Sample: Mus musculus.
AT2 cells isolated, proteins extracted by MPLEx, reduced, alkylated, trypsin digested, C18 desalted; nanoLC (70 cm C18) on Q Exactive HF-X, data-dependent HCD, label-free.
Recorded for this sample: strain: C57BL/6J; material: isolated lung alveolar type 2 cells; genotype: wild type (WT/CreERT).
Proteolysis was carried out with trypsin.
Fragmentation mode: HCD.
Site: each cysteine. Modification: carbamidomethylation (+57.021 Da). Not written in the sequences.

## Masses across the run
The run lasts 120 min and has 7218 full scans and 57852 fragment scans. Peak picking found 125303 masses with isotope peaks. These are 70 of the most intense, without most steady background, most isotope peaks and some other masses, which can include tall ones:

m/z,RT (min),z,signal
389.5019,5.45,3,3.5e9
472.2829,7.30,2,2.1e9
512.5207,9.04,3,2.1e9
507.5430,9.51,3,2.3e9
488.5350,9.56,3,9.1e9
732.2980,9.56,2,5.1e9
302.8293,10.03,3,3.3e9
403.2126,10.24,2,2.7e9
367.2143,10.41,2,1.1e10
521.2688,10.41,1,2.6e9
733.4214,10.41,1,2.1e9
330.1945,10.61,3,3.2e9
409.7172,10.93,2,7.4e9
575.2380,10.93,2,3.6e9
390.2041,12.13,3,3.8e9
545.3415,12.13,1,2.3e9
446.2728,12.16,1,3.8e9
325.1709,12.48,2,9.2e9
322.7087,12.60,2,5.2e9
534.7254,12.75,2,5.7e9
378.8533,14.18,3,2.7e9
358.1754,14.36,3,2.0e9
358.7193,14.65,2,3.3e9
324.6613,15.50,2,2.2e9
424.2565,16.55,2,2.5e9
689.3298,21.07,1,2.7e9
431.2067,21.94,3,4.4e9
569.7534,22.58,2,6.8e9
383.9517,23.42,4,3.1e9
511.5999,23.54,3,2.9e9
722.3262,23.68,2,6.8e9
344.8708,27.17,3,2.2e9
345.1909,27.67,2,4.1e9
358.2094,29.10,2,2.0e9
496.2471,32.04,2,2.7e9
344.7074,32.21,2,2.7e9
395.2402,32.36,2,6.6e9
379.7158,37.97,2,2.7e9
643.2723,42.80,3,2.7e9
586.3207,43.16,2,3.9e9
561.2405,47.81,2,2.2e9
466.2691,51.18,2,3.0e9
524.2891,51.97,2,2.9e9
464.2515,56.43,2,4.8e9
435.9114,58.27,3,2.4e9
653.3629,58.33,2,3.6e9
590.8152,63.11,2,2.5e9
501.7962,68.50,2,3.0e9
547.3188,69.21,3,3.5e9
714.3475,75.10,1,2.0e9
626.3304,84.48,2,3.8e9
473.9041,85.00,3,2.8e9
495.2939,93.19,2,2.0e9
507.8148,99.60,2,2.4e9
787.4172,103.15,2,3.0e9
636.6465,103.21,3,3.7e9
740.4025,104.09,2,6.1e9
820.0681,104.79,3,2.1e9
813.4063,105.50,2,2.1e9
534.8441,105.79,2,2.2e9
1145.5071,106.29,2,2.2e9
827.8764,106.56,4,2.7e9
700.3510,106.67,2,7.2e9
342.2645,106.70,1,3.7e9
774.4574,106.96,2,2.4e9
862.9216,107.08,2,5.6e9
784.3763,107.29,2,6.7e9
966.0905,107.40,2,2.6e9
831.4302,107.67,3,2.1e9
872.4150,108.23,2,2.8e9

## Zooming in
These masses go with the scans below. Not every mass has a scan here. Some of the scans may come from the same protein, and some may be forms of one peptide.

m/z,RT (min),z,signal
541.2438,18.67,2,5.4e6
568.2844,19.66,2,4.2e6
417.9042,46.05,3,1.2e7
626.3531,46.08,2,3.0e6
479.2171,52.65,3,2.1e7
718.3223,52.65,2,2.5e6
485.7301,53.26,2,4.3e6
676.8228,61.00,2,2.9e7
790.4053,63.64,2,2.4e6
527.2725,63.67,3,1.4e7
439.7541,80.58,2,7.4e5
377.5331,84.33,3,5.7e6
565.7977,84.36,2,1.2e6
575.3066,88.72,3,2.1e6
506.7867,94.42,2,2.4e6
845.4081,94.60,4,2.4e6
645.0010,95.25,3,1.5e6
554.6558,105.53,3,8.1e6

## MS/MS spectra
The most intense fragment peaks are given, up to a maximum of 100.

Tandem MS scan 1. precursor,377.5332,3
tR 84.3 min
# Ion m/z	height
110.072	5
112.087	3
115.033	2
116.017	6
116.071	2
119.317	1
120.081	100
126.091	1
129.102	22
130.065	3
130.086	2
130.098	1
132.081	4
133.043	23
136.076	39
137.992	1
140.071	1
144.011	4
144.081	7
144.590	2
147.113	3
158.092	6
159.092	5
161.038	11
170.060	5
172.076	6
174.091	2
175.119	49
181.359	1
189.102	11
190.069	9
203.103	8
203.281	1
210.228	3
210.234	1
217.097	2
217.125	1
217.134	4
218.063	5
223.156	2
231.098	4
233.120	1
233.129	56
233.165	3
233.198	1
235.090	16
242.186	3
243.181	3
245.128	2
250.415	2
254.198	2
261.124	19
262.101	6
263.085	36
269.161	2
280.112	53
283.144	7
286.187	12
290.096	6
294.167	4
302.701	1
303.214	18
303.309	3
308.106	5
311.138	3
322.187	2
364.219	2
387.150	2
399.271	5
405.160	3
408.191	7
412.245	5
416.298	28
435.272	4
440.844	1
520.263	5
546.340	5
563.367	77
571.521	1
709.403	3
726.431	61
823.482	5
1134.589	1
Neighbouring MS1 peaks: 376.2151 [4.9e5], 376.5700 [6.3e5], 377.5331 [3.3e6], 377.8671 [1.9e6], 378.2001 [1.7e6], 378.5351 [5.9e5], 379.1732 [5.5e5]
Best hit: CFPYFLKR [almost certain, 99%]
Fragment assignments: y1 +R 175.119, y2 +K 303.214, y3 +L 416.298, y4 +F 563.367, y5 +Y 726.431, y6 +P 823.482, y6 2+ 412.245, b2 +CF 308.106, b3 +P 405.160, y1-NH3 158.092, y2-NH3 286.187, y3-NH3 399.271, y4-NH3 546.340, y5-NH3 709.403, b2-H2O 290.096, b3-H2O 387.150, a1 133.043, a2 280.112, internal-FP-CO 217.134, internal-PY-CO 233.129, internal-LK 242.186, internal-FP 245.128, internal-PY 261.124, internal-YF-CO 283.144, internal-YF 311.138, internal-FPY 408.191, immonium R-NH3 112.087, immonium F 120.081, immonium Y 136.076

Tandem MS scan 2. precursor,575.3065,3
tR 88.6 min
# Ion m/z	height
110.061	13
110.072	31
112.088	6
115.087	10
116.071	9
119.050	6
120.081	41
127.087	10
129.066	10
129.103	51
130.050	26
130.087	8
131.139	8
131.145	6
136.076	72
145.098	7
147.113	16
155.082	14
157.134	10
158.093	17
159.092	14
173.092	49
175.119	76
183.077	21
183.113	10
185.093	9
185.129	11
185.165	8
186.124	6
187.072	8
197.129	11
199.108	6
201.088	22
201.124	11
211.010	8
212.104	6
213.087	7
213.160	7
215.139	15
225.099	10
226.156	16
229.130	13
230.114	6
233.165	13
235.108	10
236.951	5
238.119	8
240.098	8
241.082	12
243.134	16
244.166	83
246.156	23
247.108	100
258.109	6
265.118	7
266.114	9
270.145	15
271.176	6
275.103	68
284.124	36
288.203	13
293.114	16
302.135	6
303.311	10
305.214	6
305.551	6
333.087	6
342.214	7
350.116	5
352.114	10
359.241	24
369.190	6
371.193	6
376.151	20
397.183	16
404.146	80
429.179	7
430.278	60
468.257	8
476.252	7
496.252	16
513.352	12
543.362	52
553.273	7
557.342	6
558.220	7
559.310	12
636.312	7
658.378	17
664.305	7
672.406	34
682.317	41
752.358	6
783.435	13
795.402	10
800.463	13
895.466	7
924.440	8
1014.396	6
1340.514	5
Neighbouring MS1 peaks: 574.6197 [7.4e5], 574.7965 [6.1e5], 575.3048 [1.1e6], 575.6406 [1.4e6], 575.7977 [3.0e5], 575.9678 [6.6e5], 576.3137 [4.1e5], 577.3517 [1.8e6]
Best hit: ATSHVGEIEQELALAR [almost certain, 99%]
Fragment assignments: y1 +R 175.119, y2 +A 246.156, y3 +L 359.241, y4 +A 430.278, y5 +L 543.362, y6 +E 672.406, y7 +Q 800.463, b2 +AT 173.092, b4 +SH 397.183, b5 +V 496.252, b6 +G 553.273, b7 +E 682.317, b8 +I 795.402, b9 +E 924.440, y1-NH3 158.093, y2-NH3 229.130, y3-NH3 342.214, y7-NH3 783.435, b2-H2O 155.082, b7-H2O 664.305, a2 145.098, a4 369.190, a5 468.257, internal-IEQ 371.193, immonium H 110.072, immonium R-NH3 112.088

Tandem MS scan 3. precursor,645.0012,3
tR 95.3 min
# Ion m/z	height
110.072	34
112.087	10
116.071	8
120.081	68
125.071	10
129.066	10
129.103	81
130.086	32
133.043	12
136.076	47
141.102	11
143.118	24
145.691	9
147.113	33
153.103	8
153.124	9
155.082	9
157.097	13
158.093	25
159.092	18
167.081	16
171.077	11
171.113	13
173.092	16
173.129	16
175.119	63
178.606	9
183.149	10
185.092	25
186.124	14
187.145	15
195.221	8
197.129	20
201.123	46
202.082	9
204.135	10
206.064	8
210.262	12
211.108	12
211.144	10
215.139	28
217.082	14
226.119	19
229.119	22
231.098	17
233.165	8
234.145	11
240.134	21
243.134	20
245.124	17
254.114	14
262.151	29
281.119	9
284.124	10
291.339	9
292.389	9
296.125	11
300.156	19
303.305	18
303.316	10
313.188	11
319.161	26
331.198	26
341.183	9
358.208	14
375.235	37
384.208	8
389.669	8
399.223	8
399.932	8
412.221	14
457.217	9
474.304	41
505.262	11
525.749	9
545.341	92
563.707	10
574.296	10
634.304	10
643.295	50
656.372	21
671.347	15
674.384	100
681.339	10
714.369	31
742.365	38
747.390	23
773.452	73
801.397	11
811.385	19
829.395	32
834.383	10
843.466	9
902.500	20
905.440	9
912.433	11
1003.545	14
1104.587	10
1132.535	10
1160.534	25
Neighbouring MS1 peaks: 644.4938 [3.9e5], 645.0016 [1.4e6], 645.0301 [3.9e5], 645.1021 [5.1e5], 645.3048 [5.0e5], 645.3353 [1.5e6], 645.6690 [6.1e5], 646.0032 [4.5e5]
Best hit: WRGENVSTTEVEAVLSR [almost certain, 99%]
Fragment assignments: y1 +R 175.119, y2 +S 262.151, y3 +L 375.235, y4 +V 474.304, y5 +A 545.341, y6 +E 674.384, y7 +V 773.452, y8 +E 902.500, y9 +T 1003.545, y10 +T 1104.587, b5 643.295, b6 +V 742.365, b7 +S 829.395, b10 +TTE 1160.534, y1-NH3 158.093, y2-NH3 245.124, y3-NH3 358.208, y6-H2O 656.372, b7-H2O 811.385, b8-H2O 912.433, b8-NH3 2+ 457.217, a6 714.369, a7 801.397, a10 1132.535, internal-VEA 300.156, internal-VEAV 399.223, immonium R-NH3 112.087, immonium W 159.092

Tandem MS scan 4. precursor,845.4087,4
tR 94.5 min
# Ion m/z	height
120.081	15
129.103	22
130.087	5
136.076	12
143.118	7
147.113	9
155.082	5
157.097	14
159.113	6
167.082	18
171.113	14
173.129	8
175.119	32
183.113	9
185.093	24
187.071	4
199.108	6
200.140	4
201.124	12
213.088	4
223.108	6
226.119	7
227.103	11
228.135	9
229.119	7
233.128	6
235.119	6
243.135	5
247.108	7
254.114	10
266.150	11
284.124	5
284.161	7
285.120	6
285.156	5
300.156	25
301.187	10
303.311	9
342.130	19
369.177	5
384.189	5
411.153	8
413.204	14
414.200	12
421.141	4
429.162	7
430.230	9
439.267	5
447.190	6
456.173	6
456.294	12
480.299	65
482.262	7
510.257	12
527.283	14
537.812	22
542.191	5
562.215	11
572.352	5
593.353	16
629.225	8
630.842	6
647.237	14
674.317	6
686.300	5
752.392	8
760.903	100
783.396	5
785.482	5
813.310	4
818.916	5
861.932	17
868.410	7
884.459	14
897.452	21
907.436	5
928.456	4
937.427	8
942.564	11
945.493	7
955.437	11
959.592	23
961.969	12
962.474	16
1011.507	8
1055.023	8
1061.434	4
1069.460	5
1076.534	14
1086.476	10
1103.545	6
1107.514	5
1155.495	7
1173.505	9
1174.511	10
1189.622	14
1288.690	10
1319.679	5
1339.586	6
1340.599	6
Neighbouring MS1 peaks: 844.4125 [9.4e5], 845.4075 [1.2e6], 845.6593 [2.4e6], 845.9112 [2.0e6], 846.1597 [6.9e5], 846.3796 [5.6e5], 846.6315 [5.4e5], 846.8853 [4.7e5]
Best hit: IGELNPEDSMSPSVEASDPYADDPIRHPALR [almost certain, 99%]
Fragment assignments: y1 +R 175.119, y4 +PAL 456.294, y5 +H 593.353, y8 +PIR 959.592, y8 2+ 480.299, y9 2+ +D 537.812, y11 2+ +AD 630.842, y13 2+ +PY 760.903, y15 2+ +SD 861.932, y16 2+ +A 897.452, y17 2+ +E 961.969, y18 2+ +V 1011.507, y19 2+ +S 1055.023, y20 2+ +P 1103.545, b2 +IG 171.113, b3 +E 300.156, b5 +LN 527.283, b8 +PED 868.410, b9 +S 955.437, b10 +M 1086.476, b11 +S 1173.505, y4-NH3 439.267, y8-NH3 942.564, y13-NH3 2+ 752.392, b5-NH3 510.257, b9-H2O 937.427, b10-NH3 1069.460, b11-H2O 1155.495, b13-H2O 1339.586, a2 143.118, internal-SP-CO 157.097, internal-SP-H2O 167.082, internal-SP 185.093, internal-GE 187.071, internal-PE-CO 199.108, internal-LN-CO 200.140, internal-VE-CO 201.124, internal-DP 213.088, internal-PE 227.103, internal-LN 228.135, internal-VE 229.119, internal-HP 235.119, internal-EL 243.135, internal-PSV-H2O 266.150, internal-PSV 284.161, internal-PED 342.130, internal-PSVE 413.204, internal-GELN 414.200, internal-DSMS 421.141, internal-PEDS 429.162, internal-DPYA 447.190, internal-NPED 456.173, internal-PYADD 562.215, internal-PEDSMS 647.237, immonium Y 136.076, y17 2+ isotope 962.474, b11 isotope 1174.511, b13-H2O isotope 1340.599

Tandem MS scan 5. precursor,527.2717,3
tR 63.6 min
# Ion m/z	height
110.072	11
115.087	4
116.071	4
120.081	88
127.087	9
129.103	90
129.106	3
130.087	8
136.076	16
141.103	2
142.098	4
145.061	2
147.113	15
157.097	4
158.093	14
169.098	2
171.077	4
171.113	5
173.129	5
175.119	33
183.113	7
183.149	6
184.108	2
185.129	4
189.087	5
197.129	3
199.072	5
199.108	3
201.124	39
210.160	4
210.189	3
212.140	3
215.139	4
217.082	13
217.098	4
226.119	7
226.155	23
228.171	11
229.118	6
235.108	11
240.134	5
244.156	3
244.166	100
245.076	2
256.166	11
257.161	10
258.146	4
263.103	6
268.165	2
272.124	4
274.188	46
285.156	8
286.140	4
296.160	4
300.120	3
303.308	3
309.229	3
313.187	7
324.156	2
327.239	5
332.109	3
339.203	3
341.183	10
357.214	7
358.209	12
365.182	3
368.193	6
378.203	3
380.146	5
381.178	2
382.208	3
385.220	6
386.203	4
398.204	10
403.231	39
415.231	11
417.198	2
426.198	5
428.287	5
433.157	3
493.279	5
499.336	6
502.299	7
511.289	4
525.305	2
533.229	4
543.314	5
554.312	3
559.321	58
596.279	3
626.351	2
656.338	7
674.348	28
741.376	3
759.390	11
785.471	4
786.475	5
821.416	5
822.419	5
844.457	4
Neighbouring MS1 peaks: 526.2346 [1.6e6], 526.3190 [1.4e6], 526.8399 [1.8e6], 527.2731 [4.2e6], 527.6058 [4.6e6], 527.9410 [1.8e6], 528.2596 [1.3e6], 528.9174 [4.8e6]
Best hit: VKVTDTDFDGVEVR [almost certain, 98%]
Fragment assignments: y1 +R 175.119, y2 +V 274.188, y3 +E 403.231, y4 +V 502.299, y5 +G 559.321, y6 +D 674.348, y7 +F 821.416, b2 +VK 228.171, b3 +V 327.239, b4 +T 428.287, b5 +D 543.314, b7 +TD 759.390, y1-NH3 158.093, y2-NH3 257.161, y3-H2O 385.220, y3-NH3 386.203, y6-H2O 656.338, b2-H2O 210.160, b3-H2O 309.229, b5-H2O 525.305, b6-H2O 626.351, b7-H2O 741.376, internal-DGV 272.124, internal-GVE 286.140, internal-DTD 332.109, internal-VTDT 417.198, internal-TDTD 433.157, immonium F 120.081

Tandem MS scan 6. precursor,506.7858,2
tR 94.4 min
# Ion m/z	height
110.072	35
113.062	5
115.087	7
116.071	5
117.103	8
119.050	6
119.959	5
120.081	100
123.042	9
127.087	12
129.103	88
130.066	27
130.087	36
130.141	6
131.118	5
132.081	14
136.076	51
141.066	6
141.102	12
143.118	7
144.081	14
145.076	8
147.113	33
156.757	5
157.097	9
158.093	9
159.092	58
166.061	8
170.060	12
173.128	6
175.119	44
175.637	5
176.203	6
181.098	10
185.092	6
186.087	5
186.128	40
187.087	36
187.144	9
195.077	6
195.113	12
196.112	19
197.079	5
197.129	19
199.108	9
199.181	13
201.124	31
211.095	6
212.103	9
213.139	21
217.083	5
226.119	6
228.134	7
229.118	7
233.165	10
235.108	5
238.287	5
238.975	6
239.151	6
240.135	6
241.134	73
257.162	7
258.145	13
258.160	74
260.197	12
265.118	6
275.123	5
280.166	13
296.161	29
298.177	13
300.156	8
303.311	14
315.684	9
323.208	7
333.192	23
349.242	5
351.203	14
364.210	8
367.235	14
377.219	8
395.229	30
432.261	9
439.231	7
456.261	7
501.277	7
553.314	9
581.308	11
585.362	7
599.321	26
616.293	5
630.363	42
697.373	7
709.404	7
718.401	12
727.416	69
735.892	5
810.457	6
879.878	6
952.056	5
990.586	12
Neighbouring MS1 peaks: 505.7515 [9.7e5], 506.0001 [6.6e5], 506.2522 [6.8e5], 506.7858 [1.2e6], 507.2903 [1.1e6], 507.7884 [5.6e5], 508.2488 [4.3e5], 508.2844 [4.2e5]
Best hit: WVPPTVWK [highly likely, 95%]
Fragment assignments: y1 +K 147.113, y2 +W 333.192, y3 +V 432.261, y5 +PT 630.363, y5 2+ 315.684, y6 +P 727.416, y6 2+ 364.210, b5 581.308, y1-H2O 129.103, y1-NH3 130.087, y6-H2O 709.404, a2 258.160, a5 553.314, internal-PTV-H2O 280.166, internal-PPT 296.161, internal-PTV 298.177, internal-VPPT 395.229, immonium W 159.092

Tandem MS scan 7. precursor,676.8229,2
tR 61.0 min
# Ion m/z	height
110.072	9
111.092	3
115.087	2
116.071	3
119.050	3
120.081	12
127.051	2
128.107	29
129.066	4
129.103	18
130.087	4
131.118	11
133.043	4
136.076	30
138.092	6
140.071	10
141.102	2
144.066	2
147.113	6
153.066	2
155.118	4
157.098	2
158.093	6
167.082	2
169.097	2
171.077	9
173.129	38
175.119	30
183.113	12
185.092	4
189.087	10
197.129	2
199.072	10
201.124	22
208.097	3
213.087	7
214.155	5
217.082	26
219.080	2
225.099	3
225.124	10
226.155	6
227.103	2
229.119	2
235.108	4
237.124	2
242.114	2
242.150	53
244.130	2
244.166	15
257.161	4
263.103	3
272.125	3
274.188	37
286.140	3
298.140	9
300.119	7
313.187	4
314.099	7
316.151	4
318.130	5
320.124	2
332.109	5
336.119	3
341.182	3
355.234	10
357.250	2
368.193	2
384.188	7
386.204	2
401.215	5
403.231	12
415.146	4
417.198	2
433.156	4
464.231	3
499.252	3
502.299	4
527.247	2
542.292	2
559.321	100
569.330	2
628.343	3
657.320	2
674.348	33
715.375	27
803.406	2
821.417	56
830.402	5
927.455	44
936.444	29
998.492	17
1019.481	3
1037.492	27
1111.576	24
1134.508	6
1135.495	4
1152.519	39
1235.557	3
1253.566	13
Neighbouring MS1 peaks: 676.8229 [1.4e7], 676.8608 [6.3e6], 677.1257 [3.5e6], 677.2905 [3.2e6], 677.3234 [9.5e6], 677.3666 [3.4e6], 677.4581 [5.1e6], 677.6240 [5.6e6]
Relative to scan 5, this peptide measures about 227.16 Da lighter. Recurring here: that scan's y1, y2, y3, y4, y5, y6 and y7. Shifted by that mass: scan 5's b4 to 201.124 (b2 here), b5 to 316.151 (b3 here).
Best hit: VTDTDFDGVEVR [almost certain, 99%]
Fragment assignments: y1 +R 175.119, y2 +V 274.188, y3 +E 403.231, y4 +V 502.299, y5 +G 559.321, y6 +D 674.348, y7 +F 821.417, y8 +D 936.444, y9 +T 1037.492, y10 +D 1152.519, y11 +T 1253.566, b2 +VT 201.124, b3 +D 316.151, b4 +T 417.198, y1-NH3 158.093, y2-NH3 257.161, y3-NH3 386.204, y5-NH3 542.292, y6-NH3 657.320, y7-H2O 803.406, y9-H2O 1019.481, y10-H2O 1134.508, y10-NH3 1135.495, y11-H2O 1235.557, b2-H2O 183.113, b3-H2O 298.140, a2 173.129, internal-GV-CO 129.103, internal-GV 157.098, internal-TD-CO 189.087, internal-TD-H2O 199.072, internal-TD 217.082, internal-VE 229.119, internal-DF-CO 235.108, internal-DF 263.103, internal-DGV 272.125, internal-GVE 286.140, internal-TDT-H2O 300.119, internal-DTD-H2O 314.099, internal-TDT 318.130, internal-FDG 320.124, internal-DTD 332.109, internal-TDTD 433.156, immonium F 120.081
Probably mixed in: IQIAPDSGGLPER [z=2] - b2 242.150, b3 355.234, y3 401.215, y6 628.343, y7 715.375, y8 830.402, y9 927.455, y10 998.492, y11 1111.576

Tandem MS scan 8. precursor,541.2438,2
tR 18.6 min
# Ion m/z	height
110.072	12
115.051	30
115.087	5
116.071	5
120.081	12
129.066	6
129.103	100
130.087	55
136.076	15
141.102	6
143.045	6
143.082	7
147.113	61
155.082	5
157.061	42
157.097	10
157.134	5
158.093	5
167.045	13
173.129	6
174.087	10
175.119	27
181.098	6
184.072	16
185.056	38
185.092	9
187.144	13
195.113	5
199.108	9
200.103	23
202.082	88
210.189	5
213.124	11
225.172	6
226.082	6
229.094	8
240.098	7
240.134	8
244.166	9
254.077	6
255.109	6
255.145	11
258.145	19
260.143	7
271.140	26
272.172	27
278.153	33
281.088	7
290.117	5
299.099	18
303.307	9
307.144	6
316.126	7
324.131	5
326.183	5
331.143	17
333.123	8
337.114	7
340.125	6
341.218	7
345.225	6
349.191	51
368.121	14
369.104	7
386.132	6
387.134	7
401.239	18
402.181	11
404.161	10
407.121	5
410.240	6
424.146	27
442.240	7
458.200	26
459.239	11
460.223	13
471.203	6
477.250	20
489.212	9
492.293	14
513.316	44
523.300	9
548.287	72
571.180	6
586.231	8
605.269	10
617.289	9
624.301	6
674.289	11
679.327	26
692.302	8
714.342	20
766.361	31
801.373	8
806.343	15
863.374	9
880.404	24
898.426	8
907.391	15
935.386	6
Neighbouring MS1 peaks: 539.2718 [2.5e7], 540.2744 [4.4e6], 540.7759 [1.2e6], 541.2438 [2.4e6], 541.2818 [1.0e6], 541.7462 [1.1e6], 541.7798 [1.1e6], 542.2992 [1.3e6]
Best hit: SNNSMAQAMK [almost certain, 99%]
Fragment assignments: y1 +K 147.113, y2 +M 278.153, y3 +A 349.191, y4 +Q 477.250, y5 +A 548.287, y6 +M 679.327, y7 +S 766.361, y8 +N 880.404, b2 +SN 202.082, b3 +N 316.126, y1-H2O 129.103, y1-NH3 130.087, y2-H2O 260.143, y4-H2O 459.239, y4-NH3 460.223, y8-NH3 863.374, y9-NH3 2+ 489.212, b2-H2O 184.072, b2-NH3 185.056, b3-NH3 299.099, b4-NH3 386.132, a2 174.087, internal-AQA 271.140, internal-SMA 290.117, internal-MAQ 331.143, internal-NSM 333.123, internal-MAQA 402.181, internal-NSMA 404.161

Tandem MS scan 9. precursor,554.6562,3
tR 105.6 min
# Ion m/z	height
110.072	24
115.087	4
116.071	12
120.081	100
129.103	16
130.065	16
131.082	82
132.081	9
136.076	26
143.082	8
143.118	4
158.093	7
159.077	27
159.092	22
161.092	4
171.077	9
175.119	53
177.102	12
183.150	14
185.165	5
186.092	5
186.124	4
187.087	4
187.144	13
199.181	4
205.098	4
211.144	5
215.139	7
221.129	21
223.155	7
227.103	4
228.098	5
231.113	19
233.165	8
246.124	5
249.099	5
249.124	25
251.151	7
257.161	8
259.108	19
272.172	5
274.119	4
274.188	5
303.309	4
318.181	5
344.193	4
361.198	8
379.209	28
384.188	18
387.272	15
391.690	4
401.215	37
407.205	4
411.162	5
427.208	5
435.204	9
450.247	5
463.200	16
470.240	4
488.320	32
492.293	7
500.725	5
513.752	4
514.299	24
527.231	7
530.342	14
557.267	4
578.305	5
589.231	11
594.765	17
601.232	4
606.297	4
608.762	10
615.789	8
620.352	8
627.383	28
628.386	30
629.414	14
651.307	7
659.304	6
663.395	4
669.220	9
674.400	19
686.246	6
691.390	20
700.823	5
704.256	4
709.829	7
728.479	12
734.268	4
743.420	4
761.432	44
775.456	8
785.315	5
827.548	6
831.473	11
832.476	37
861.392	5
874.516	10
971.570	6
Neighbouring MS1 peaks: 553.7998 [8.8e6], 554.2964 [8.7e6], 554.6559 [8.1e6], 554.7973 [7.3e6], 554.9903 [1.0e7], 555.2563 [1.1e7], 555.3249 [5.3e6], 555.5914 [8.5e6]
Best hit: LQHIQAPLSWTLVR [almost certain, 99%]
Fragment assignments: y1 +R 175.119, y2 +V 274.188, y3 +L 387.272, y4 +T 488.320, y5 +W 674.400, y6 +S 761.432, y7 +L 874.516, y8 +P 971.570, b3 +LQH 379.209, b4 +I 492.293, b5 +Q 620.352, b6 +A 691.390, y1-NH3 158.093, y2-NH3 257.161, y6-H2O 743.420, b3-H2O 361.198, a6 663.395, parent 2+ 831.473, internal-HIQA 450.247, immonium H 110.072, immonium W 159.092

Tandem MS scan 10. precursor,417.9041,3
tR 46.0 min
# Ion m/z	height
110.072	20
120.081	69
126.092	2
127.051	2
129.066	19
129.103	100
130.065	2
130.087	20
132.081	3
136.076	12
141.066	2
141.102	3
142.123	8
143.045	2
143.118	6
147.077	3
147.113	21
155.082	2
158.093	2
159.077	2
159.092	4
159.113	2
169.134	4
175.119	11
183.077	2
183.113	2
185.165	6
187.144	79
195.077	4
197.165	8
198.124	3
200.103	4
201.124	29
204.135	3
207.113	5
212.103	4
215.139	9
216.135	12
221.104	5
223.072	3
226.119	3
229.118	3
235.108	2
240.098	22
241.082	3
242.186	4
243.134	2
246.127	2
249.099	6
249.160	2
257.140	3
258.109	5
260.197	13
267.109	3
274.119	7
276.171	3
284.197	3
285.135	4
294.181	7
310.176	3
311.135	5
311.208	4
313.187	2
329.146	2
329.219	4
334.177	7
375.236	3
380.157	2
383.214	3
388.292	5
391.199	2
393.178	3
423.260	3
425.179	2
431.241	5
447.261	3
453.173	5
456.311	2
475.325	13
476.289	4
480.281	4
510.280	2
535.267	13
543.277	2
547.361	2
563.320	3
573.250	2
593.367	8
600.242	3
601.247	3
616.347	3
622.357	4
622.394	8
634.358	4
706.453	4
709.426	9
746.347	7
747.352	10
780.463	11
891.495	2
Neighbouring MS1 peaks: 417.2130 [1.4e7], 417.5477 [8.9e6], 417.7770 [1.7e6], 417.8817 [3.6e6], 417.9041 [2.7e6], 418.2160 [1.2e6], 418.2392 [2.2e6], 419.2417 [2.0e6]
Best hit: TIEQASFSKLK [almost certain, 99%]
Fragment assignments: y1 +K 147.113, y2 +L 260.197, y3 +K 388.292, y4 +S 475.325, y5 +F 622.394, y6 +S 709.426, y7 +A 780.463, b2 +TI 215.139, b5 +EQA 543.277, y1-H2O 129.103, y1-NH3 130.087, y2-H2O 242.186, y8-NH3 891.495, y9-H2O 2+ 510.280, a2 187.144, internal-EQA-H2O 311.135, internal-SKL-H2O 311.208, internal-EQA 329.146, internal-SKL 329.219, internal-ASFS 393.178, internal-FSKL 476.289, immonium F 120.081

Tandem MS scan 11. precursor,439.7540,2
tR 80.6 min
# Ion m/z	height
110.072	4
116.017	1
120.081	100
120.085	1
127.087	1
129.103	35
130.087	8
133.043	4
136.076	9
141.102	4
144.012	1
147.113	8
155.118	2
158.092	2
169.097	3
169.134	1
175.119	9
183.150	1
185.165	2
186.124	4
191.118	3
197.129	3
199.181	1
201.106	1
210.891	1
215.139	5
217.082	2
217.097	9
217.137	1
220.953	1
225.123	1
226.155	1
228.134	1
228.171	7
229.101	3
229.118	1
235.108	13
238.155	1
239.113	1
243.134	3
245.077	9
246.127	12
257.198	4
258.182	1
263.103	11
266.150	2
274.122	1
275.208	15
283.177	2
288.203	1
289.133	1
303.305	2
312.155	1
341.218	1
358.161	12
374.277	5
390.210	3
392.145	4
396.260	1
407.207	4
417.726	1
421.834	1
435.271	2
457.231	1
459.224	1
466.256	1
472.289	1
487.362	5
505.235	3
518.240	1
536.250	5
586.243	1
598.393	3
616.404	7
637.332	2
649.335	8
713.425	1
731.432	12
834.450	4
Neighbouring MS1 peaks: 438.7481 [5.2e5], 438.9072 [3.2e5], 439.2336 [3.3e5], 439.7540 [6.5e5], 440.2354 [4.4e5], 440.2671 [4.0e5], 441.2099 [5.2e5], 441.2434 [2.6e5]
Best hit: FDELVKK [almost certain, 99%]
Fragment assignments: y1 +K 147.113, y2 +K 275.208, y3 +V 374.277, y4 +L 487.362, y5 +E 616.404, y6 +D 731.432, b2 +FD 263.103, b3 +E 392.145, b4 +L 505.235, y1-H2O 129.103, y1-NH3 130.087, y2-H2O 257.198, y2-NH3 258.182, y5-H2O 598.393, y6-H2O 713.425, a2 235.108, internal-EL-CO 215.139, internal-DE-CO 217.082, internal-EL-H2O 225.123, internal-VK 228.171, internal-EL 243.134, internal-DE 245.077, internal-DEL 358.161, internal-DELV 457.231, immonium F 120.081

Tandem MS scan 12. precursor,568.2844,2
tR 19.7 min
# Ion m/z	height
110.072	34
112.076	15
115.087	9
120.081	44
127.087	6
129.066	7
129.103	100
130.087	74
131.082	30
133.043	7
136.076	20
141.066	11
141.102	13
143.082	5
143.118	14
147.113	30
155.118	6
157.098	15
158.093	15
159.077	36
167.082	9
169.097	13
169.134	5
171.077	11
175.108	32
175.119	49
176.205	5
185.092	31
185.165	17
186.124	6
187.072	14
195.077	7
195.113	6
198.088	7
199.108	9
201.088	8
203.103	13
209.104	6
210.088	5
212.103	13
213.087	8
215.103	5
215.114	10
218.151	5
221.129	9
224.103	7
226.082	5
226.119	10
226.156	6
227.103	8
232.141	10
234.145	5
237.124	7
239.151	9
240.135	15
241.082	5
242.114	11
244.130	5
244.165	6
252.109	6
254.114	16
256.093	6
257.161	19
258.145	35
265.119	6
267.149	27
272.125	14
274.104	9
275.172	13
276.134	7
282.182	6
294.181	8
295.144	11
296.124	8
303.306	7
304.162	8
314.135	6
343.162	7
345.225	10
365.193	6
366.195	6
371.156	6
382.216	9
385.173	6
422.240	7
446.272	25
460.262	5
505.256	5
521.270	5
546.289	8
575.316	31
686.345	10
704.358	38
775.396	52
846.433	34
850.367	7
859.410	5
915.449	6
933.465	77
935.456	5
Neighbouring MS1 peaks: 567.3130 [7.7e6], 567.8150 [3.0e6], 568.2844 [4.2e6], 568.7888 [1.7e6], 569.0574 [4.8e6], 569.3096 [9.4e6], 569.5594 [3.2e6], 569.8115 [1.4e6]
Best hit: TTSAAEETIGR [almost certain, 99%]
Fragment assignments: y1 +R 175.119, y2 +G 232.141, y3 +I 345.225, y4 +T 446.272, y5 +E 575.316, y6 +E 704.358, y7 +A 775.396, y8 +A 846.433, y9 +S 933.465, b2 +TT 203.103, y1-NH3 158.093, y2-NH3 215.114, y6-H2O 686.345, y9-H2O 915.449, b2-H2O 185.092, b3-H2O 272.125, b4-H2O 343.162, a2 175.108

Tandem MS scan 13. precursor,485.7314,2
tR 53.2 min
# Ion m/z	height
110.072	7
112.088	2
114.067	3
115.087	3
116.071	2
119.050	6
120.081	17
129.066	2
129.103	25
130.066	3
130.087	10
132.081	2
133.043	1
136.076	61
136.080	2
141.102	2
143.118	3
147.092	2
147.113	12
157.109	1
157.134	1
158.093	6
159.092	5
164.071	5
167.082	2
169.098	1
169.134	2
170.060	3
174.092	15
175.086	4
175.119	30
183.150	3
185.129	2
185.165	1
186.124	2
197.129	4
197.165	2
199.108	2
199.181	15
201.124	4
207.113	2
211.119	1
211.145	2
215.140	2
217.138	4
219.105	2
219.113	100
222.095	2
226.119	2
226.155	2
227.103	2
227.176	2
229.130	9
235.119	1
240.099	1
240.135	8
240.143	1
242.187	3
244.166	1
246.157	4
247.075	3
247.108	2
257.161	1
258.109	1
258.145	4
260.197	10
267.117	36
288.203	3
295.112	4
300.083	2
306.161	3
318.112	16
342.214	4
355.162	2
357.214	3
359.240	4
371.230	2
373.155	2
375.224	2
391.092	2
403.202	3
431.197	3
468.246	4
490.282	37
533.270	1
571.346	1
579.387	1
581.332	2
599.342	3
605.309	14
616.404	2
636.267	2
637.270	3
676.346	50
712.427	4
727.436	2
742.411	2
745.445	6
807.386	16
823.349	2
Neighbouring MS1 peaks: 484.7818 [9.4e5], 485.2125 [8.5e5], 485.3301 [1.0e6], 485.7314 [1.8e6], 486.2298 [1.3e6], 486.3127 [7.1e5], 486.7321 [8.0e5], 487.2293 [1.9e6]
Best hit: YMADMIAR [almost certain, 99%]
Fragment assignments: y1 +R 175.119, y2 +A 246.157, y3 +I 359.240, y4 +M 490.282, y5 +D 605.309, y6 +A 676.346, y7 +M 807.386, b2 +YM 295.112, y1-H2O 157.109, y1-NH3 158.093, y2-NH3 229.130, y3-NH3 342.214, a2 267.117, internal-MAD 318.112, internal-ADMI 431.197, immonium R-NH3 112.088, immonium Y 136.076

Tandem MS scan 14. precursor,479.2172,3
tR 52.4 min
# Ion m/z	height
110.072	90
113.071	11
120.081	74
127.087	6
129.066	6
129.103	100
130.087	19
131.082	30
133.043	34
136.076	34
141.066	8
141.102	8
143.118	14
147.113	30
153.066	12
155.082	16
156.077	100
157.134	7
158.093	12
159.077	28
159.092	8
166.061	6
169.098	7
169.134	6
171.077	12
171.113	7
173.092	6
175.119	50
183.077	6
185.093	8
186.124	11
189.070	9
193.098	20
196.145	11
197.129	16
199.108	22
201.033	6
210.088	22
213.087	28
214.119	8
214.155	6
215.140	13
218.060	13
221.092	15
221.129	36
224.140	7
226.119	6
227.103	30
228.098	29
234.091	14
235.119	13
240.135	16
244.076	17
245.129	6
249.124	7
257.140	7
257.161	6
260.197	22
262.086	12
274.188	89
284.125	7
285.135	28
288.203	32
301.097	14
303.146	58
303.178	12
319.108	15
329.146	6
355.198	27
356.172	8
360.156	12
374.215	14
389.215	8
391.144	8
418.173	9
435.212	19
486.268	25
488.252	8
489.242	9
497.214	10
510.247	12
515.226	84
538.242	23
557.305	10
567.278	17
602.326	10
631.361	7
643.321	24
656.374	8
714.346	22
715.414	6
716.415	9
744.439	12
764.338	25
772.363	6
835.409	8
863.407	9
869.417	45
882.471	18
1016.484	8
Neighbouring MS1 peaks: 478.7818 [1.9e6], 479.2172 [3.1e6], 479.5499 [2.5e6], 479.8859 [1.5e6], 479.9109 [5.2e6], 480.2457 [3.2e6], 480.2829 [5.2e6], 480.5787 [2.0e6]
Best hit: TGCTFPEKPDFH [almost certain, 99%]
Fragment assignments: y1 +H 156.077, y2 +F 303.146, y3 +D 418.173, y4 +P 515.226, y5 +K 643.321, y6 +E 772.363, y7 +P 869.417, y7 2+ 435.212, y8 +F 1016.484, b2 +TG 159.077, b3 +C 319.108, y2-H2O 285.135, y4-H2O 497.214, b2-H2O 141.066, b3-H2O 301.097, a2 131.082, internal-PEK 355.198, internal-PDF 360.156, internal-KPDF 488.252, internal-PEKPD 567.278, internal-PEKPDF 714.346, immonium H 110.072, immonium F 120.081, immonium C(cam) 133.043

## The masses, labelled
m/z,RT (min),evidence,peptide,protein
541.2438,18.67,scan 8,SNNSMAQAMK,Chmp2a
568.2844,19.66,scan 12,TTSAAEETIGR,Akap9
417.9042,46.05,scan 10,TIEQASFSKLK,Tmt1a
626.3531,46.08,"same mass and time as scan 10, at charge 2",TIEQASFSKLK,Tmt1a
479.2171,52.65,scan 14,TGCTFPEKPDFH,Adk
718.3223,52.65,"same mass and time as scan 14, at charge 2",TGCTFPEKPDFH,Adk
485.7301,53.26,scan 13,YMADMIAR,Cmbl
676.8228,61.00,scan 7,VTDTDFDGVEVR,Nceh1
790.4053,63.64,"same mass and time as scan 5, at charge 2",VKVTDTDFDGVEVR,Nceh1
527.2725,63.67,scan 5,VKVTDTDFDGVEVR,Nceh1
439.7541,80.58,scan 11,FDELVKK,Adk
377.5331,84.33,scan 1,CFPYFLKR,Tmt1a
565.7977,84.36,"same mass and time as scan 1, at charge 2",CFPYFLKR,Tmt1a
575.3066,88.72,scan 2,ATSHVGEIEQELALAR,Clip1
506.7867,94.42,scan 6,WVPPTVWK,D7h11orf16
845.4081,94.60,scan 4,IGELNPEDSMSPSVEASDPYADDPIRHPALR,Suox
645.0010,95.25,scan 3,WRGENVSTTEVEAVLSR,Slc27a1
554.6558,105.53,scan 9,LQHIQAPLSWTLVR,Tmt1a

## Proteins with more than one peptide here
- Scans 1, 9 and 10: 3 peptides of Methyltransferase like 7A1 (Tmt1a, Q8C6B0). These scans cover residues 35-42 and 211-235 of its 244 residues.
- Scans 5 and 7: 2 peptides of Neutral cholesterol ester hydrolase 1 (Nceh1, Q8BLF1). These scans cover residues 80-93 of its 408 residues.
- Scans 11 and 14: 2 peptides of Adenosine kinase (Adk, P55264). These scans cover residues 65-71 and 350-361 of its 361 residues.